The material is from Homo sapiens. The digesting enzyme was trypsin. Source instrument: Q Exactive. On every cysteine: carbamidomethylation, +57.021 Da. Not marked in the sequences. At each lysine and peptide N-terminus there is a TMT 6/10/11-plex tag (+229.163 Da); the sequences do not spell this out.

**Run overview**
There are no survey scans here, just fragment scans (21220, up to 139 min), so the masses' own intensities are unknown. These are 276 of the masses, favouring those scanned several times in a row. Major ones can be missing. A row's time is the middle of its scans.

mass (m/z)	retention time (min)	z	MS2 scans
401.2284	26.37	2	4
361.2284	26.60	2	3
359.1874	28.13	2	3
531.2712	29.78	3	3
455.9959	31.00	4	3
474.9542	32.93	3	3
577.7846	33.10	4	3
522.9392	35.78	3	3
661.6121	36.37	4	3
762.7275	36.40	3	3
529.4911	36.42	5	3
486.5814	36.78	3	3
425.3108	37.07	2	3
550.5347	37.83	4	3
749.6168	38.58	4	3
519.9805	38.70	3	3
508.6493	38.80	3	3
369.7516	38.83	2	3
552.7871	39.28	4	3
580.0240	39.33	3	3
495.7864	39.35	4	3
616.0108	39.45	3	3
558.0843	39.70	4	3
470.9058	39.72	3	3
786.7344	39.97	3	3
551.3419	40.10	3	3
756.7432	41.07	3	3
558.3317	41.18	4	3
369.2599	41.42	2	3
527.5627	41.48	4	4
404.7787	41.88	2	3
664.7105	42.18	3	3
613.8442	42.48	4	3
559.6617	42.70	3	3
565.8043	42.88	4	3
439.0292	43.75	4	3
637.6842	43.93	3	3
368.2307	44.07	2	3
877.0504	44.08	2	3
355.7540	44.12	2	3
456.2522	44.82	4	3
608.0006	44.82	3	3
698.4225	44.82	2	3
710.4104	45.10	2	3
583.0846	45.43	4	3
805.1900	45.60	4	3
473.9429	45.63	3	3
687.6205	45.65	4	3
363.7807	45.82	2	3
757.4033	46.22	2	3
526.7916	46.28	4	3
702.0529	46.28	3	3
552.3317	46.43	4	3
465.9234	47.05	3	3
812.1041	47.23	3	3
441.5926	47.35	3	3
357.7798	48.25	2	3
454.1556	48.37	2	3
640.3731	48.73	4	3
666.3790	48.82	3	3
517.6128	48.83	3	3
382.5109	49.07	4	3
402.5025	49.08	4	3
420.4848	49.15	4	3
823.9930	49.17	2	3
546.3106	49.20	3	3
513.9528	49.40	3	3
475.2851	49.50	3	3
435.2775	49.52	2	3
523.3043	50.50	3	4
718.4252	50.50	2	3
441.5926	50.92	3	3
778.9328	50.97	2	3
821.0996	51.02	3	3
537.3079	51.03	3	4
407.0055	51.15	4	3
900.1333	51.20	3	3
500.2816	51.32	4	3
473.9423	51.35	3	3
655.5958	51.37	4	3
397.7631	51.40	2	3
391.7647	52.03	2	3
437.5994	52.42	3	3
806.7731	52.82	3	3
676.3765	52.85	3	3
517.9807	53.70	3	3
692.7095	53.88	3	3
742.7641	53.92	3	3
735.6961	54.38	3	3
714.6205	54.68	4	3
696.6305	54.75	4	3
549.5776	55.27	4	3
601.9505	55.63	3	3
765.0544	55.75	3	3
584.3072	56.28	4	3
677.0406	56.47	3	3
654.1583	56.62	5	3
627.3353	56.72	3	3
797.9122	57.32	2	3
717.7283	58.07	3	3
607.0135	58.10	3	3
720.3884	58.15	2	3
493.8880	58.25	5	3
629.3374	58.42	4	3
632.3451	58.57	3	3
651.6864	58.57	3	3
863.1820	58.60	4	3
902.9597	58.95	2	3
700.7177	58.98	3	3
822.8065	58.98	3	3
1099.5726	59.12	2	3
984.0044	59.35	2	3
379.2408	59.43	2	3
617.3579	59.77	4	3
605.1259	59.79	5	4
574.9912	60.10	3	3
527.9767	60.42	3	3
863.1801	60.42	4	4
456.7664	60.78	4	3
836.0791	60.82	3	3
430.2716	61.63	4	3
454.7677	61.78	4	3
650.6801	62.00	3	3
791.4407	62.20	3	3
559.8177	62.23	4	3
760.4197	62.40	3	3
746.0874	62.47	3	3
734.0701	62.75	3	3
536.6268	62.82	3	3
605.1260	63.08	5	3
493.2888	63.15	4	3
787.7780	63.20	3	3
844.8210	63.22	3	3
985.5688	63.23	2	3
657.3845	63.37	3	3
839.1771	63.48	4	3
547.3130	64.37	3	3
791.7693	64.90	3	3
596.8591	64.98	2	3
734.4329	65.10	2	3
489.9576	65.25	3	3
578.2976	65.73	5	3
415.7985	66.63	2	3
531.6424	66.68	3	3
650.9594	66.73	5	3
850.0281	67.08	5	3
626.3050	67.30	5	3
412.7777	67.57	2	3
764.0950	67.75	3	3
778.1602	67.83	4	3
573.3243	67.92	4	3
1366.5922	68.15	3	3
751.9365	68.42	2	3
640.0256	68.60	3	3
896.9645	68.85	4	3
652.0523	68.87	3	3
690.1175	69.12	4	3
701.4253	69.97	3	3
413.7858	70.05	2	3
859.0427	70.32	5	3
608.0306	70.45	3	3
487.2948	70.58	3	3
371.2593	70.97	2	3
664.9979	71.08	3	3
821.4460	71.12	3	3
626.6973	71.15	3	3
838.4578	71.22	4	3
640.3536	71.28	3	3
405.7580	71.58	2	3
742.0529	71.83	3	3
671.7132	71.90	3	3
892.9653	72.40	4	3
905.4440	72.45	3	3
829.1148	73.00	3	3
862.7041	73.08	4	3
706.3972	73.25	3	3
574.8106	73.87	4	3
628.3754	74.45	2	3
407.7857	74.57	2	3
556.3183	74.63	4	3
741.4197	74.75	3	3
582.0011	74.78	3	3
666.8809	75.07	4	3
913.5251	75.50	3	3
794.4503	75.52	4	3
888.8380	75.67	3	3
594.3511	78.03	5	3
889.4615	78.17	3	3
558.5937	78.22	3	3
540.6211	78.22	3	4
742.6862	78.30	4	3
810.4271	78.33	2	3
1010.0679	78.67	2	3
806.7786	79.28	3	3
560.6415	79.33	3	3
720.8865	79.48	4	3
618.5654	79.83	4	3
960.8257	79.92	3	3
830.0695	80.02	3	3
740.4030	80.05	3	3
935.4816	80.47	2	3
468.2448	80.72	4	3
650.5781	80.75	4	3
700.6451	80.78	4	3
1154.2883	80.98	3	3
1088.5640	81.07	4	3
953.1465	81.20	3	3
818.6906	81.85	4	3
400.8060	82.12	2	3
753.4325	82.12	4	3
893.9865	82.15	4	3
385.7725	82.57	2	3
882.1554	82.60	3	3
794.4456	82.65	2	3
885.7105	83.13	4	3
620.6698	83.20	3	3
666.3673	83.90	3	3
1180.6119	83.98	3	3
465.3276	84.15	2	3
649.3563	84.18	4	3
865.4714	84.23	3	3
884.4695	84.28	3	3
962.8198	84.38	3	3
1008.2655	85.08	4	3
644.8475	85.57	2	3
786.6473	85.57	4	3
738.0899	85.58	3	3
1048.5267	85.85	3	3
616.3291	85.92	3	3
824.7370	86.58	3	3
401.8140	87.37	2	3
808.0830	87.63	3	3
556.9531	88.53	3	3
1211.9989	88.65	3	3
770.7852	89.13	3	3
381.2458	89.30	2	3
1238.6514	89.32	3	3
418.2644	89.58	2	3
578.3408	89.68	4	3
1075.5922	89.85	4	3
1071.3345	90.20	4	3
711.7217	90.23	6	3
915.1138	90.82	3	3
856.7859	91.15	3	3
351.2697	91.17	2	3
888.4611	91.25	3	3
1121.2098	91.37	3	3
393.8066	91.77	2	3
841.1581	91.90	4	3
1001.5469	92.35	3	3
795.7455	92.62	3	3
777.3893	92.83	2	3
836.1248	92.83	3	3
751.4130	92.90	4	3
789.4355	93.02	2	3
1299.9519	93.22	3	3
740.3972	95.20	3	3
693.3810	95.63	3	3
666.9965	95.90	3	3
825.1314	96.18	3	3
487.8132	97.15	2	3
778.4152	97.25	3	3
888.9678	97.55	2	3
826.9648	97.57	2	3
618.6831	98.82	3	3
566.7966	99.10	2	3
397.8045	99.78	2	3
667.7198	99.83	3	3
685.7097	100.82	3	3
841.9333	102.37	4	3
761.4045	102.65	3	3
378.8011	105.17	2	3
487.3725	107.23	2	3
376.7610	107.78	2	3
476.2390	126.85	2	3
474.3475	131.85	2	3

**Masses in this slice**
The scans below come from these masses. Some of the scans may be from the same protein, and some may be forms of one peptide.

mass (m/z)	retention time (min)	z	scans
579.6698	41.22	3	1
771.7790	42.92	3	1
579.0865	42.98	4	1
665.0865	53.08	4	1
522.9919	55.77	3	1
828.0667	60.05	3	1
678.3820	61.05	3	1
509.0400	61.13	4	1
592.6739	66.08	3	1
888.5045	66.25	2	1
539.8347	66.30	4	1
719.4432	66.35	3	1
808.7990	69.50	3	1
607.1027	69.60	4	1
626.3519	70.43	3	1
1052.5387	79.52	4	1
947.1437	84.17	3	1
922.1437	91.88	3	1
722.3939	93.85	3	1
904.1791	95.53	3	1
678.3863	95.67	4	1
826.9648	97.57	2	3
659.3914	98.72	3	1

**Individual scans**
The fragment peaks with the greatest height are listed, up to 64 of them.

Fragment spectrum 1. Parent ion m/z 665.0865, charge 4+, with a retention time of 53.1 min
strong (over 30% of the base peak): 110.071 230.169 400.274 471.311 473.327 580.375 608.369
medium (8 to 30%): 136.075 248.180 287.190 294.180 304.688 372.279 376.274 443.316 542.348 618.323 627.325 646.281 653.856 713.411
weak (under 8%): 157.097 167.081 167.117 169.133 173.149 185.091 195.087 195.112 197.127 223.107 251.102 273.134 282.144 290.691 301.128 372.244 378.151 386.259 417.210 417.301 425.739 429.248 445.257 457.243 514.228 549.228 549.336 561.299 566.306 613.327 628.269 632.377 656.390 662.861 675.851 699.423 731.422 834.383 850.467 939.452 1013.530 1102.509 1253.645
What each peak is: y1 +K 376.274, y2 +P 473.327, b1 +G 287.190, b2 +L 400.274, b3 +A 471.311, b4 +H 608.369, b4 2+ 304.688, b7 2+ +PPS 445.257, b10 +YSN 1253.645, b10 2+ 627.325, b11 2+ +P 675.851, y3-H3PO4 542.348, y4-H3PO4 656.390, y5-H3PO4 713.411, y6-H3PO4 850.467, y6-H3PO4 2+ 425.739, y7-H3PO4 1013.530, y10-H3PO4 2+ 653.856, b9-H2O 2+ 561.299, b10-H2O 2+ 618.323, a2 372.279, a3 443.316, a4 580.375, PS-CO internal 157.097, PS-H2O internal 167.081, PP-CO internal 167.117, PV-CO internal 169.133, PS internal 185.091, HG internal 195.087, PP internal 195.112, PV internal 197.127, SY-CO internal 223.107, SY internal 251.102, YH-CO internal 273.134, PPS internal 282.144, PPV internal 294.180, YH internal 301.128, PPVY internal 457.243, PSYSN internal 549.228, PPSYSN internal 646.281, imm. H 110.071, imm. Y 136.075, cleaved tag 230.169
Peptide: GLAHPPSYSNPPVYHGNS[Phospho]PK
Confidence: secure

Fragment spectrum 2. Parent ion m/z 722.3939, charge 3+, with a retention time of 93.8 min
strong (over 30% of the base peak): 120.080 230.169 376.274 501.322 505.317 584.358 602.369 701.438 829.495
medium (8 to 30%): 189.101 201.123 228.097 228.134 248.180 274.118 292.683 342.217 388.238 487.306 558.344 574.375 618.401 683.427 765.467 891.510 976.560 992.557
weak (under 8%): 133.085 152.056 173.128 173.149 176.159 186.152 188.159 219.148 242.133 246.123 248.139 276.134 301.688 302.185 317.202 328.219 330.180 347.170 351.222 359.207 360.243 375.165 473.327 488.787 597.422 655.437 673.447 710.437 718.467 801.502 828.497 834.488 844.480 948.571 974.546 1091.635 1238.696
What each peak is: y1 +K 376.274, y2 +E 505.317, y3 +I 618.401, y4 +F 765.467, b1 +S 317.202, b2 +A 388.238, b3 +L 501.322, b4 +T 602.369, b5 +V 701.438, b6 +Q 829.495, b7 +F 976.560, y2-H2O 487.306, y5-H3PO4 834.488, y6-H3PO4 891.510, y7-H3PO4 992.557, y8-H3PO4 1091.635, y9-H3PO4 1238.696, b4-H2O 584.358, b5-H2O 683.427, a2 360.243, a3 473.327, a4 574.375, a5 673.447, a6 801.502, a7 948.571, TV-CO internal 173.128, TV internal 201.123, VQ internal 228.134, QF-CO internal 248.139, QF internal 276.134, imm. F 120.080, cleaved tag 230.169
Peptide: SALTVQFVTGS[Phospho]FIEK
Confidence: probable
Also possible: SALTVQFVT[Phospho]GSFIEK (outside chance)

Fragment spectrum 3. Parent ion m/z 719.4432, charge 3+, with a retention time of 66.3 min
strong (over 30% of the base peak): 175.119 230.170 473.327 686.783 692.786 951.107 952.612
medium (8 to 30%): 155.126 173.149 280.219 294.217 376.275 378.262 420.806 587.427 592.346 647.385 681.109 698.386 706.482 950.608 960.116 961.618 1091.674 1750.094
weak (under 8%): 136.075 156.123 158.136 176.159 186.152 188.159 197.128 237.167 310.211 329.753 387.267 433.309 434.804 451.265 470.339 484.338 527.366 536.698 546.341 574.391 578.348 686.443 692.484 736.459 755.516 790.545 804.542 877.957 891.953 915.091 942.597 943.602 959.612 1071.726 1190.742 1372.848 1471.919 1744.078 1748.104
What each peak is: y1 +R 175.119, y3 +LY 451.265, y5 +PV 647.385, y7 +SK 1091.674, y7 2+ 546.341, y8 +V 1190.742, b1 +K 587.427, b1 2+ 294.217, y10-H3PO4 1372.848, y11-H3PO4 1471.919, y11-H3PO4 2+ 736.459, b3-H3PO4 755.516, b3-H3PO4 2+ 378.262, b4-H3PO4 2+ 434.804, b5-H3PO4 2+ 484.338, b7-H3PO4 2+ 706.482, b9-H3PO4 2+ 804.542, p-H3PO4 3+ 686.783, PVL internal 310.211, imm. Y 136.075, cleaved tag 230.170
Peptide: KVS[Phospho]IVSKPVLYR
Confidence: secure

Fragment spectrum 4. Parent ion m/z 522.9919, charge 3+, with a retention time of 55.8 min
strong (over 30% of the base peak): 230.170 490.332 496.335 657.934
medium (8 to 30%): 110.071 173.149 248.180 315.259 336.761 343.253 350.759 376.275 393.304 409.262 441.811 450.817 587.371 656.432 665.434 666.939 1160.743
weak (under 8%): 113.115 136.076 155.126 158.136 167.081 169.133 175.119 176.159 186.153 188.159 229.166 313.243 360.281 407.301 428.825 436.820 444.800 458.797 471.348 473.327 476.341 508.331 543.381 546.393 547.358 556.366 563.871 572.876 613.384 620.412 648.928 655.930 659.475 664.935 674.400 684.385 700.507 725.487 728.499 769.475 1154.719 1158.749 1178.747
What each peak is: y1 +K 376.275, y3 +PN 587.371, b1 +L 343.253, b2 +K 700.507, b2 2+ 350.759, b3 2+ +L 407.301, y5-H3PO4 769.475, y6-H3PO4 2+ 563.871, b4-H3PO4 2+ 441.811, b6-H3PO4 2+ 547.358, a1 315.259, p-H3PO4 3+ 490.332, cleaved tag 230.170
Peptide: LKLS[Phospho]PNK
Confidence: probable

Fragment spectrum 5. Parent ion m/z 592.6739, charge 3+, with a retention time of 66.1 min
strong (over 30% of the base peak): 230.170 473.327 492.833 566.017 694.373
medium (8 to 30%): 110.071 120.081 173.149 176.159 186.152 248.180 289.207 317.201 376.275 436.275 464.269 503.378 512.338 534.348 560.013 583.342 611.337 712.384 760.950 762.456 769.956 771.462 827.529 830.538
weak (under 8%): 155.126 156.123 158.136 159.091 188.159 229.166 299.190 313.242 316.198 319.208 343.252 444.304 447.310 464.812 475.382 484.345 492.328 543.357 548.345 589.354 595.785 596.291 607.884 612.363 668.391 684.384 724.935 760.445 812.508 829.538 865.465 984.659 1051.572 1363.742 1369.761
What each peak is: y1 +K 376.275, y2 +P 473.327, y4 2+ +GK 444.304, y5 +P 984.659, y5 2+ 492.833, y6 2+ +T[Phospho] 583.342, b1 +S 317.201, b2 +F 464.269, b3 +F 611.337, y6-H3PO4 2+ 534.348, y7-H3PO4 2+ 607.884, b4-H3PO4 694.373, a1 289.207, a2 436.275, p-H3PO4 3+ 560.013, PGK internal 512.338, imm. F 120.081, cleaved tag 230.170
Peptide: SFFT[Phospho]PGKPK
Confidence: secure

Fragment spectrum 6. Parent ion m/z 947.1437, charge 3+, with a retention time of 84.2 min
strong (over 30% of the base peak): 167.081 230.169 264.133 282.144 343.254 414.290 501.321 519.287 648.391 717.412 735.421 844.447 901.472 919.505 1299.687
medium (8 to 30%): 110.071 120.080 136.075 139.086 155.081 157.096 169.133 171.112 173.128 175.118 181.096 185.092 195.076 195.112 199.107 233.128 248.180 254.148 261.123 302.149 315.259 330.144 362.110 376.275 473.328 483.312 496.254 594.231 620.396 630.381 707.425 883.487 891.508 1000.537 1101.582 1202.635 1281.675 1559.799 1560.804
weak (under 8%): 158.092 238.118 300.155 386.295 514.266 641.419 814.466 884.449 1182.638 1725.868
What each peak is: y1 +R 175.118, y5 519.287, y8 +PVE 844.447, y9 +G 901.472, y10 +V 1000.537, y11 +T 1101.582, y12 +T 1202.635, y13 +P 1299.687, y15 +PY 1559.799, b1 +L 343.254, b2 +A 414.290, b3 +S 501.321, b4 +F 648.391, b5 +S 735.421, b7 +PS 919.505, y1-NH3 158.092, y9-NH3 884.449, y13-H2O 1281.675, y17-H3PO4 1725.868, b3-H2O 483.312, b4-H2O 630.381, b5-H2O 717.412, b6-H2O 814.466, b10-H3PO4 1182.638, a1 315.259, a2 386.295, a3 473.328, a4 620.396, a5 707.425, a7 891.508, GP internal 155.081, VG internal 157.096, SP-H2O internal 167.081, GL internal 171.112, PT-H2O internal 181.096, SP internal 185.092, PP internal 195.112, PT internal 199.107, PY-CO internal 233.128, VGP internal 254.148, PY internal 261.123, PSP-H2O internal 264.133, PSP internal 282.144, PTT internal 300.155, PPS[Phospho] internal 362.110, imm. F 120.080, imm. Y 136.075, cleaved tag 230.169, y15 iso1 1560.804
Peptide: LASFSPSPPS[Phospho]PYPTTVGPVESSGLR
Confidence: probable

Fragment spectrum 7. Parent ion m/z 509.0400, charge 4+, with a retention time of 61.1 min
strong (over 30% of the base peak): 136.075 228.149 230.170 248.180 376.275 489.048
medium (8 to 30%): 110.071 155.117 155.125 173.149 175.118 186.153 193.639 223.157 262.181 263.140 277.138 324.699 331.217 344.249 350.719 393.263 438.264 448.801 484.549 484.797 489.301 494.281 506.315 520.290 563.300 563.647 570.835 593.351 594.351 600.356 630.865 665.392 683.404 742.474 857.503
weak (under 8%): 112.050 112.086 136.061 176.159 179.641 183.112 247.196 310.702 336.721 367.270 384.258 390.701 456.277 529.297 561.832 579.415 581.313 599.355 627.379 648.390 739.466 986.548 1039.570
What each peak is: y1 +K 376.275, y2 2+ +K 367.270, y3 2+ +Y 448.801, y4 2+ +D 506.315, y5 2+ +E 570.835, y6 2+ +L 627.379, b1 2+ +R 193.639, b2 2+ +S[Phospho] 277.138, b4 2+ +LN 390.701, y5-H2O 2+ 561.832, b2-H3PO4 2+ 228.149, b7-H3PO4 1039.570, b7-H3PO4 2+ 520.290, p-H3PO4 4+ 484.549, imm. R-NH3 112.086, imm. Y 136.075, cleaved tag 230.170, p-H3PO4 4+ iso1 484.797
Peptide: RS[Phospho]LNLEDYKK
Confidence: secure

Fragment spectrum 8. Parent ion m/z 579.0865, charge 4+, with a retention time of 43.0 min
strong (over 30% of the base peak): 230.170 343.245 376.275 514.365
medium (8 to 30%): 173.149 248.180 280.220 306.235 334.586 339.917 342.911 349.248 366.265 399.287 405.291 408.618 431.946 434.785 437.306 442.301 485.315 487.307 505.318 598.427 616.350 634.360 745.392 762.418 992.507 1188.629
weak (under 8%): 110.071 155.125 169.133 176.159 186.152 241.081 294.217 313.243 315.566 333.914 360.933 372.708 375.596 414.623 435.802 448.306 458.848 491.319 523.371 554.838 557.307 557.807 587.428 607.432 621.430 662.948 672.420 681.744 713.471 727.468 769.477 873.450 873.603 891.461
What each peak is: y1 +K 376.275, y2 +E 505.318, y3 +E 634.360, y4 +Q 762.418, y5 +E 891.461, y6 +T 992.507, y8 +PV 1188.629, b1 +K 587.428, b1 2+ 294.217, b2 3+ +K 315.566, y2-H2O 487.307, y3-H2O 616.350, y4-NH3 745.392, y4-H2O 2+ 372.708, y5-H2O 873.450, b3-H3PO4 2+ 514.365, b3-NH3 2+ 554.838, b6-H3PO4 2+ 662.948, b7-H3PO4 2+ 727.468, cleaved tag 230.170
Peptide: KKT[Phospho]PVTEQEEK
Confidence: secure

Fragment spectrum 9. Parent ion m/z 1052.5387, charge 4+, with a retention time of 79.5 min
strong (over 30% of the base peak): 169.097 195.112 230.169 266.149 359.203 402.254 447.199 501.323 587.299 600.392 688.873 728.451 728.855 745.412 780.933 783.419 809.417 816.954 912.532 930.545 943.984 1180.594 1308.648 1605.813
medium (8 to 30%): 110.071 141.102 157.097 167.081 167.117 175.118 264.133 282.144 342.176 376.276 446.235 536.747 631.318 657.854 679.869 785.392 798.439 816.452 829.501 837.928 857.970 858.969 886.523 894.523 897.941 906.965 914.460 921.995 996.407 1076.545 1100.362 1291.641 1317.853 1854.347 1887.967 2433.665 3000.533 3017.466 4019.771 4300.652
What each peak is: y1 +R 175.118, y3 +PS 359.203, y4 +S 446.235, y7 +LSY 809.417, y11 1180.594, y12 +Q 1308.648, y15 +PSI 1605.813, y18 2+ +PPS 943.984, y21 2+ +PPA 1076.545, b2 +TA 402.254, b3 +V 501.323, b4 +V 600.392, b5 +Q 728.451, b6 +T 829.501, b7 +T 930.545, b11 2+ 688.873, b12 2+ +L 745.412, b13 2+ +A 780.933, b14 2+ +A 816.452, b15 2+ +T[Phospho] 906.965, y3-NH3 342.176, y12-NH3 1291.641, y16-H2O 2+ 837.928, b7-H2O 912.532, b11-H2O 2+ 679.869, b15-H3PO4 2+ 857.970, b16-H3PO4 2+ 921.995, PA-CO internal 141.102, PP-CO internal 167.117, PA internal 169.097, PP internal 195.112, PPS-H2O internal 264.133, PPA internal 266.149, PPS internal 282.144, PPHD internal 447.199, PPHDLA internal 631.318, imm. H 110.071, cleaved tag 230.169, b14 2+ iso1 816.954
Peptide: TAVVQTTPPHDLAAT[Phospho]QIPPAPPSPSIQGQSVLSYSPSR selected as M+2
Confidence: probable

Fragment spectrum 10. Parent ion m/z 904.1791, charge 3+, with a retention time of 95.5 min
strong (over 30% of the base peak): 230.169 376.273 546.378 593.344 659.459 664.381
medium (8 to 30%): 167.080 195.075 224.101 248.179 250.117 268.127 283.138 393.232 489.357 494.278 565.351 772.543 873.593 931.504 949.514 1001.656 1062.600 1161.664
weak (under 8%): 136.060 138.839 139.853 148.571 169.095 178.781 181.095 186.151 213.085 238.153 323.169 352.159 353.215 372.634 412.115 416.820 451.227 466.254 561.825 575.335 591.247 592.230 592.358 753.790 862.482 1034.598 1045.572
What each peak is: y1 +K 376.273, y2 +L 489.357, y3 +G 546.378, y4 +L 659.459, y5 +L 772.543, y6 +T 873.593, y7 +Q 1001.656, y8 2+ +Q 565.351, b1 +Y 393.232, b2 +T 494.278, b3 +V 593.344, b4 +A 664.381, b6 +PT 862.482, b7 +S 949.514, b8 +L 1062.600, b9 +V 1161.664, b3-H2O 575.335, b7-H2O 931.504, a8 1034.598, AP internal 169.095, PGQ internal 283.138, cleaved tag 230.169
Peptide: YTVAPTSLVVS[Phospho]PGQQTLLGLK
Confidence: secure

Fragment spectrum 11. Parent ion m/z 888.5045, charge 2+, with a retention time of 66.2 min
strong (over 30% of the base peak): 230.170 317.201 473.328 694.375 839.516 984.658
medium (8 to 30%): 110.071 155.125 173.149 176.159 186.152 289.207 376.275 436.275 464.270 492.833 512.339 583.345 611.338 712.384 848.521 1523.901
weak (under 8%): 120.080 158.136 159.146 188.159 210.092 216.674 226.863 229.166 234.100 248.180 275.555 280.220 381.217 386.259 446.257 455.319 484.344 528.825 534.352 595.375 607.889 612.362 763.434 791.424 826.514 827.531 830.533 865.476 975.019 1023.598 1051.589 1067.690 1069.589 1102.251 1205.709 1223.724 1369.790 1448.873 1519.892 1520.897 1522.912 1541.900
Same neutral mass as scan 5, in a different charge state and at about the same time. The peaks in common include that scan's b1, b2, b3, y1, y2, y5, y5 2+ and y6 2+.
What each peak is: y1 +K 376.275, y2 +P 473.328, y5 +PGK 984.658, y5 2+ 492.833, y6 2+ +T[Phospho] 583.345, b1 +S 317.201, b2 +F 464.270, b3 +F 611.338, y2-H2O 455.319, y6-H3PO4 1067.690, y6-H3PO4 2+ 534.352, y7-H3PO4 2+ 607.889, b2-H2O 446.257, b4-H3PO4 694.375, b5-H3PO4 791.424, b7-H3PO4 1205.709, a1 289.207, a2 436.275, p-H3PO4 2+ 839.516, PGK internal 512.339, imm. F 120.080, cleaved tag 230.170
Peptide: SFFT[Phospho]PGKPK
Confidence: secure

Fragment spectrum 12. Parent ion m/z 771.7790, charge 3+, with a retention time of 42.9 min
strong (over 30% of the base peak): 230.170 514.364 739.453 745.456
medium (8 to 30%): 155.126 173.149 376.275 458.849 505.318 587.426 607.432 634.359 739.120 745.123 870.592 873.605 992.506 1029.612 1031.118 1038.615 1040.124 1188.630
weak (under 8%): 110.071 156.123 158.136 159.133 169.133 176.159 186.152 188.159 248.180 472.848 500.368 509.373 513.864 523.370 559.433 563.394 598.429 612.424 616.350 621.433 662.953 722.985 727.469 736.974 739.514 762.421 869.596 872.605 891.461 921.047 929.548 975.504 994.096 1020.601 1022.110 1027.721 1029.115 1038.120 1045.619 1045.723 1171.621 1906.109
Same neutral mass as scan 8, at another charge and at about the same time. Shared peaks include scan 8's b1, y1, y2, y3, y4, y5, y6 and y8.
What each peak is: y1 +K 376.275, y2 +E 505.318, y3 +E 634.359, y4 +Q 762.421, y5 +E 891.461, y6 +T 992.506, y8 +PV 1188.630, b1 +K 587.426, b2 2+ +K 472.848, y3-H2O 616.350, b3-H3PO4 1027.721, b3-H3PO4 2+ 514.364, b5-H3PO4 2+ 612.424, b6-H3PO4 2+ 662.953, b7-H3PO4 2+ 727.469, a1 559.433, p-H3PO4 3+ 739.120, cleaved tag 230.170, p-H3PO4 3+ iso1 739.453
Peptide: KKT[Phospho]PVTEQEEK
Confidence: secure

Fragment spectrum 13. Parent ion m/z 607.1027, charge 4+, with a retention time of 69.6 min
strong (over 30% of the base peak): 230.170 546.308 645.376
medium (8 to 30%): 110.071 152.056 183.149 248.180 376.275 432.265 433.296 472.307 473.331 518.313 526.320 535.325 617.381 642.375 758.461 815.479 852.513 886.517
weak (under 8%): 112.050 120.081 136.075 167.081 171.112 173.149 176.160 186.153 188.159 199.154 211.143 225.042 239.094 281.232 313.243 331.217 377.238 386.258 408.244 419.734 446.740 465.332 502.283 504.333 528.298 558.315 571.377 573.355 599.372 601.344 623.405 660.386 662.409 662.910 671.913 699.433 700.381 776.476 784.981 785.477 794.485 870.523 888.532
What each peak is: y1 +K 376.275, y2 +G 433.296, y3 +A 504.333, b1 +T 331.217, b2 +T 432.265, b3 +N 546.308, b4 +V 645.376, b5 +L 758.461, b6 +G 815.479, b7 +A 886.517, y4-H3PO4 573.355, y5-H3PO4 660.386, y7-H3PO4 870.523, y12-H3PO4 2+ 784.981, b3-H2O 528.298, a3 518.313, a4 617.381, VNK internal 571.377, cleaved tag 230.170, y12-H3PO4 2+ iso1 785.477
Peptide: TTNVLGAVNKPLSS[Phospho]AGK selected as M+1
Confidence: favoured
Also possible: TTNVLGAVNKPLS[Phospho]SAGK selected as M+1 (outside chance)

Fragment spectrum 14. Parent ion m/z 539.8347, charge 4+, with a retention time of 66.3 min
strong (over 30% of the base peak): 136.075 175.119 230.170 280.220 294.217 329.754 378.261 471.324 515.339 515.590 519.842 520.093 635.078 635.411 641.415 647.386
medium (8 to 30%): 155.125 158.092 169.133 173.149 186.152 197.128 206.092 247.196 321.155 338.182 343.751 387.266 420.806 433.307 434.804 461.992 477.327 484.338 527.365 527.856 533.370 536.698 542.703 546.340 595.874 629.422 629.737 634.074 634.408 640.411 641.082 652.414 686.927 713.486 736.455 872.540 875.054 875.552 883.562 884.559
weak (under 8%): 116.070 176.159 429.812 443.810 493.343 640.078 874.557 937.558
The same neutral mass as scan 3, at another charge and at about the same time. Shared peaks include that scan's b1 2+, y1, y5 and y7 2+.
What each peak is: y1 +R 175.119, y2 +Y 338.182, y5 +PVL 647.386, y7 2+ +SK 546.340, y8 2+ +V 595.874, y9 2+ +I 652.414, b1 2+ +K 294.217, b2 2+ +V 343.751, y1-NH3 158.092, y2-NH3 321.155, y10-H3PO4 2+ 686.927, y11-H3PO4 2+ 736.455, b3-H3PO4 2+ 378.261, b4-H3PO4 2+ 434.804, b5-H3PO4 2+ 484.338, b6-H3PO4 2+ 527.856, p-H3PO4 4+ 515.339, VSKP internal 641.415, imm. Y 136.075, cleaved tag 230.170, p-H3PO4 4+ iso1 515.590
Peptide: KVS[Phospho]IVSKPVLYR
Confidence: secure

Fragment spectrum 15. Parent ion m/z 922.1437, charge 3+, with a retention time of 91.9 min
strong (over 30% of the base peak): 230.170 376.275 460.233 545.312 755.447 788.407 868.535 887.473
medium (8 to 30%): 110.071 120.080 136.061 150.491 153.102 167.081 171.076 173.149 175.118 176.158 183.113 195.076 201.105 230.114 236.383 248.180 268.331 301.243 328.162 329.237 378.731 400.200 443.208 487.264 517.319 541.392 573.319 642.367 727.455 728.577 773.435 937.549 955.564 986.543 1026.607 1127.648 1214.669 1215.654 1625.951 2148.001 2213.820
What each peak is: y1 +R 175.118, y4 +PMG 460.233, y5 +L 573.319, y7 +SQ 788.407, y8 +V 887.473, y9 +V 986.543, y11 +TQ 1215.654, b1 +V 329.237, b3 +SE 545.312, b4 +P 642.367, b5 +L 755.447, b6 +L 868.535, b7 +S 955.564, b8 +A 1026.607, b9 +T 1127.648, b10 +S 1214.669, y4-NH3 443.208, b7-H2O 937.549, a1 301.243, a3 517.319, a5 727.455, TQ internal 230.114, cleaved tag 230.170
Peptide: VSEPLLSATSAS[Phospho]PTQVVSQLPMGR
Confidence: probable
Also possible: VSEPLLSATS[Phospho]ASPTQVVSQLPMGR (outside chance)

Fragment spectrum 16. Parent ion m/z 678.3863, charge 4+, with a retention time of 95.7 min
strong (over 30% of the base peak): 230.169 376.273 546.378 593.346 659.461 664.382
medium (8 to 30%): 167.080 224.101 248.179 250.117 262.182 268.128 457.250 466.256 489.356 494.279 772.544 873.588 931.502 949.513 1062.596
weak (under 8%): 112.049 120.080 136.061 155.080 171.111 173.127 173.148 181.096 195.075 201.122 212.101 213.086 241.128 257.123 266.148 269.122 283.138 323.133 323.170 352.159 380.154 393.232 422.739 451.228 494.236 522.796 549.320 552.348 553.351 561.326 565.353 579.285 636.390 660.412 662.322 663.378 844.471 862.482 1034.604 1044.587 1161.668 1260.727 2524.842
The same neutral mass as scan 10, in a different charge state and at about the same time. The peaks in common include scan 10's b9, y1, y2, y3, y4, y5, y6 and y8 2+.
What each peak is: y1 +K 376.273, y2 +L 489.356, y3 +G 546.378, y4 +L 659.461, y5 +L 772.544, y6 +T 873.588, y8 2+ +QQ 565.353, b1 +Y 393.232, b2 +T 494.279, b3 +V 593.346, b4 +A 664.382, b6 +PT 862.482, b7 +S 949.513, b8 +L 1062.596, b9 +V 1161.668, b10 +V 1260.727, b6-H2O 844.471, b7-H2O 931.502, b8-H2O 1044.587, a4 636.390, a8 1034.604, PG internal 155.080, VA internal 171.111, TV-CO internal 173.127, TV internal 201.122, QQ internal 257.123, PGQ internal 283.138, cleaved tag 230.169
Peptide: YTVAPTSLVVS[Phospho]PGQQTLLGLK
Confidence: secure

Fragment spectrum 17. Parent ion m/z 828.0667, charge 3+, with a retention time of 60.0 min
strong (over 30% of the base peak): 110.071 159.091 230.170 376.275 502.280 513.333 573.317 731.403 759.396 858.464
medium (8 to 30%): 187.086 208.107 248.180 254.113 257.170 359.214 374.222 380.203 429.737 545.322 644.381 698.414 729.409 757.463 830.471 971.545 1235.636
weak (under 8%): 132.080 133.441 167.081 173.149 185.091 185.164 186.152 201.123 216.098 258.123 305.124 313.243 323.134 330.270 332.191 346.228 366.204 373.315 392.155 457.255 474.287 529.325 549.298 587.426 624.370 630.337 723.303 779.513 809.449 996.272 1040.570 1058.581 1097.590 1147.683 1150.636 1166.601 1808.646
What each peak is: y1 +K 376.275, y2 +H 513.333, y2 2+ 257.170, y4 +GQ 698.414, y6 2+ +SQ 457.255, y8 +PS 1097.590, y8 2+ 549.298, b2 +GS 374.222, b3 +Q 502.280, b4 +A 573.317, b5 +W 759.396, b6 +V 858.464, b7 +L 971.545, b8 +S 1058.581, y3-NH3 624.370, y5-NH3 809.449, y9-H3PO4 1166.601, b8-H2O 1040.570, a2 346.228, a3 474.287, a4 545.322, a5 731.403, a6 830.471, PS-H2O internal 167.081, PS internal 185.091, LS internal 201.123, SQ internal 216.098, AW internal 258.123, imm. H 110.071, imm. W 159.091, cleaved tag 230.170
Peptide: GSQAWVLSCS[Phospho]PSSQGQHK
Confidence: secure

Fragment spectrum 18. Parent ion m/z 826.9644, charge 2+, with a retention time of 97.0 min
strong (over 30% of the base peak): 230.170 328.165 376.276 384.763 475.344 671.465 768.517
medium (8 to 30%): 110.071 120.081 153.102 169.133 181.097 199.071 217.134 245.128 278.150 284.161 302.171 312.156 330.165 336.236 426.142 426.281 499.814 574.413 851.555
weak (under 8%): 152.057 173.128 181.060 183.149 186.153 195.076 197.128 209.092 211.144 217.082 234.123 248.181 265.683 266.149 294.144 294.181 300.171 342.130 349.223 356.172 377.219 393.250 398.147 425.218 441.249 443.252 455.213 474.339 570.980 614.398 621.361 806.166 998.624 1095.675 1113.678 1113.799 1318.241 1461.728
What each peak is: nothing assigned
Peptide: unknown

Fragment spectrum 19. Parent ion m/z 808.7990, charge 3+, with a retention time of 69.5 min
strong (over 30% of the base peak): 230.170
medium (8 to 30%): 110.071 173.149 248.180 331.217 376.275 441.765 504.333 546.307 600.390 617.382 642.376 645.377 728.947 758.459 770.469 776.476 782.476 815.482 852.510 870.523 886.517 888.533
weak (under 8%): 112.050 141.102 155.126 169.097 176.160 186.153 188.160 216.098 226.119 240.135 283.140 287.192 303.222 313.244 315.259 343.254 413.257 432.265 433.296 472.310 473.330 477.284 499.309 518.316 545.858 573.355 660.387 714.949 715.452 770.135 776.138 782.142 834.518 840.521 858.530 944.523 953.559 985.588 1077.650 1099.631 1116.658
What each peak is: y1 +K 376.275, y2 +G 433.296, y3 +A 504.333, b1 +T 331.217, b2 +T 432.265, b3 +N 546.307, b4 +V 645.377, b5 +L 758.459, b6 +G 815.482, b7 +A 886.517, b8 +V 985.588, b9 +N 1099.631, b10 2+ +K 728.947, y4-H3PO4 573.355, y5-H3PO4 660.387, y7-H3PO4 870.523, a1 303.222, a3 518.316, a4 617.382, p-H3PO4 3+ 776.138, cleaved tag 230.170, p-H3PO4 3+ iso1 776.476
Peptide: TTNVLGAVNKPLSS[Phospho]AGK
Confidence: probable
Also possible: TTNVLGAVNKPLS[Phospho]SAGK (outside chance)

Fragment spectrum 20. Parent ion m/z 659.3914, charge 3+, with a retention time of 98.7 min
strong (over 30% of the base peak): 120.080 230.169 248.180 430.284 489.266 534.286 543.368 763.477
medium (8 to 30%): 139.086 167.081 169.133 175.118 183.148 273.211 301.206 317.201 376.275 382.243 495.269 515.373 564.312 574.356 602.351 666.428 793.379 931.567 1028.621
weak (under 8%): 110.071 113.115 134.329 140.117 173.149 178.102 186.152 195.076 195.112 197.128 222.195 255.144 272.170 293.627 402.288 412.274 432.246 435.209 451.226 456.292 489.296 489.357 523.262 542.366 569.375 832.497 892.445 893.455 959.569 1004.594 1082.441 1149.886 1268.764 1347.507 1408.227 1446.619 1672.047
What each peak is: y1 +R 175.118, y2 +P 272.170, y4 +LA 456.292, y5 +I 569.375, y6 +P 666.428, y7 +P 763.477, y7 2+ 382.243, b1 +S 317.201, b2 +L 430.284, b3 +I 543.368, y2-NH3 255.144, y8-H3PO4 832.497, y9-H3PO4 931.567, y10-H3PO4 1028.621, b2-H2O 412.274, a2 402.288, a3 515.373, cleaved tag 230.169
Peptide: SLIPPIPVS[Phospho]PPILAPR
Confidence: secure

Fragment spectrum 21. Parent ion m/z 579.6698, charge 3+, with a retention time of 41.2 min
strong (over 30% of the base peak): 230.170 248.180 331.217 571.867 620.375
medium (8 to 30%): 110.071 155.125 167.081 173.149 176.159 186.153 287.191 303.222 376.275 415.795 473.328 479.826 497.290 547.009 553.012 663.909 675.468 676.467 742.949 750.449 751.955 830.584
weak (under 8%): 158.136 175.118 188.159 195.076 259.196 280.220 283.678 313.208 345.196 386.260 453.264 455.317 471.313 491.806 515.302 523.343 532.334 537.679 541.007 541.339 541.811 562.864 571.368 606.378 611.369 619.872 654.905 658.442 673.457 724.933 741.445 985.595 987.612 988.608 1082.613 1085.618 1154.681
What each peak is: y1 +K 376.275, y3 +PK 830.584, y3 2+ 415.795, y4 2+ +Q 479.826, y5 2+ +S 523.343, y6 2+ +P 571.867, b1 +T 331.217, y4-NH3 2+ 471.313, y6-H2O 2+ 562.864, y7-H3PO4 2+ 606.378, y8-H3PO4 2+ 654.905, b3-H3PO4 497.290, a1 303.222, p-H3PO4 3+ 547.009, cleaved tag 230.170
Peptide: TPS[Phospho]PSQPKK
Confidence: probable
Also possible: TPSPS[Phospho]QPKK (outside chance)

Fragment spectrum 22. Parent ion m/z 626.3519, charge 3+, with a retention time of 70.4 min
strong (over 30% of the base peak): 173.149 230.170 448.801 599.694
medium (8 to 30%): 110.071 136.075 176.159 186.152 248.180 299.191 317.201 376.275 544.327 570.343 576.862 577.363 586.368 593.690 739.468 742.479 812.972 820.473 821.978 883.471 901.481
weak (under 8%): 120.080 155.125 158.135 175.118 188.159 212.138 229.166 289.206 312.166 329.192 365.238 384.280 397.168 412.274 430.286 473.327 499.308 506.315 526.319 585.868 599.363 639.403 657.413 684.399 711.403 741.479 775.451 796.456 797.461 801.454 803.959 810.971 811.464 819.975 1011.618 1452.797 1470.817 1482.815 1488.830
Compared with scan 7, this peptide measures about 156.10 Da lighter. Shared peaks include scan 7's y1, y3 2+ and y4 2+.
What each peak is: y1 +K 376.275, y3 2+ +YK 448.801, y4 +D 1011.618, y4 2+ 506.315, y7 2+ +NLE 684.399, b1 +S[Phospho] 397.168, b2-H3PO4 412.274, b3-H3PO4 526.319, b4-H3PO4 639.403, b6-H3PO4 883.471, p-H3PO4 3+ 593.690, imm. Y 136.075, cleaved tag 230.170
Peptide: S[Phospho]LNLEDYKK
Confidence: secure

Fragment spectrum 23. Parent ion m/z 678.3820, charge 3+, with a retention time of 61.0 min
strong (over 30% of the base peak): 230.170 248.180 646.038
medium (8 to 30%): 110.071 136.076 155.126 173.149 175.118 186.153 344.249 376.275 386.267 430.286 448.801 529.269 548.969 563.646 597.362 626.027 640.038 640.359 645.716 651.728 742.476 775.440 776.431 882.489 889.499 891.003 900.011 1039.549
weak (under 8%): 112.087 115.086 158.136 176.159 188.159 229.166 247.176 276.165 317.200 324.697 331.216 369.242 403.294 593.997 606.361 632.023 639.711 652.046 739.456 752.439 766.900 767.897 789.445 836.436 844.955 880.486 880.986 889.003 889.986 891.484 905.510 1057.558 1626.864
What each peak is: y1 +K 376.275, y3 2+ +YK 448.801, b1 +R 386.267, y9-H3PO4 2+ 775.440, p-H3PO4 3+ 645.716, imm. R-NH3 112.087, imm. Y 136.076, cleaved tag 230.170
Peptide: RS[Phospho]LNLEDYKK
Confidence: favoured
Also possible: RSLNLEDY[Phospho]KK (outside chance)

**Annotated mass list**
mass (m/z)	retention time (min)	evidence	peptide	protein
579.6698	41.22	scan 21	TPS[Phospho]PSQPKK (site uncertain)	PDS5B
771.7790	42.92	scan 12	KKT[Phospho]PVTEQEEK	PDS5B
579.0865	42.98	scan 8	KKT[Phospho]PVTEQEEK	PDS5B
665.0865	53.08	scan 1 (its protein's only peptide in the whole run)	GLAHPPSYSNPPVYHGNS[Phospho]PK	USP6NL (rests on one peptide)
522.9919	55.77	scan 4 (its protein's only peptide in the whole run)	LKLS[Phospho]PNK	CEP295 (rests on one peptide)
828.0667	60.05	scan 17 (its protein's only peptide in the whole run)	GSQAWVLSCS[Phospho]PSSQGQHK	RFWD3 (rests on one peptide)
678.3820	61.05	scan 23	RS[Phospho]LNLEDYKK (site uncertain)	RTF1
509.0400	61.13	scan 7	RS[Phospho]LNLEDYKK	RTF1
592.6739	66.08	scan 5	SFFT[Phospho]PGKPK	PDS5B
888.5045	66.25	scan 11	SFFT[Phospho]PGKPK	PDS5B
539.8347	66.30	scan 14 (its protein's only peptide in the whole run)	KVS[Phospho]IVSKPVLYR	ARHGAP35 (rests on one peptide)
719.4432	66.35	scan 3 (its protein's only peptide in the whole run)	KVS[Phospho]IVSKPVLYR	ARHGAP35 (rests on one peptide)
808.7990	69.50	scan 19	TTNVLGAVNKPLSS[Phospho]AGK (site uncertain)	PDS5B
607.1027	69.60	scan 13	TTNVLGAVNKPLSS[Phospho]AGK selected as M+1 (site uncertain)	PDS5B
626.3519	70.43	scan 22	S[Phospho]LNLEDYKK	RTF1
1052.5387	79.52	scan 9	TAVVQTTPPHDLAAT[Phospho]QIPPAPPSPSIQGQSVLSYSPSR selected as M+2	TMEM209
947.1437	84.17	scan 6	LASFSPSPPS[Phospho]PYPTTVGPVESSGLR	TMEM209
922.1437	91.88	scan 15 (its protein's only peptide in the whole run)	VSEPLLSATSAS[Phospho]PTQVVSQLPMGR (site uncertain)	MRTFA (rests on one peptide)
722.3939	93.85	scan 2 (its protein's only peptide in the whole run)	SALTVQFVTGS[Phospho]FIEK (site uncertain)	RAP2B (rests on one peptide)
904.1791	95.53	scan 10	YTVAPTSLVVS[Phospho]PGQQTLLGLK	TMEM209
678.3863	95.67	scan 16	YTVAPTSLVVS[Phospho]PGQQTLLGLK	TMEM209
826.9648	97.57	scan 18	unknown	-
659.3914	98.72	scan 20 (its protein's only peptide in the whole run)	SLIPPIPVS[Phospho]PPILAPR	RFX5 (rests on one peptide)

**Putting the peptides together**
- Scans 5, 8, 11, 12, 13, 19 and 21: 4 peptides of Sister chromatid cohesion protein PDS5 homolog B (PDS5B, Q9NTI5). These scans cover residues 1118-1143, 1218-1228 and 1381-1389 of its 1447 residues.
- Scans 6, 9, 10 and 16: 3 peptides of Transmembrane protein 209 (TMEM209, Q96SK2). These scans cover residues 88-146 and 192-216 of its 561 residues.
- Scans 7, 22 and 23: 2 peptides of RNA polymerase-associated protein RTF1 homolog (RTF1, Q92541). These scans cover residues 696-705 of its 710 residues.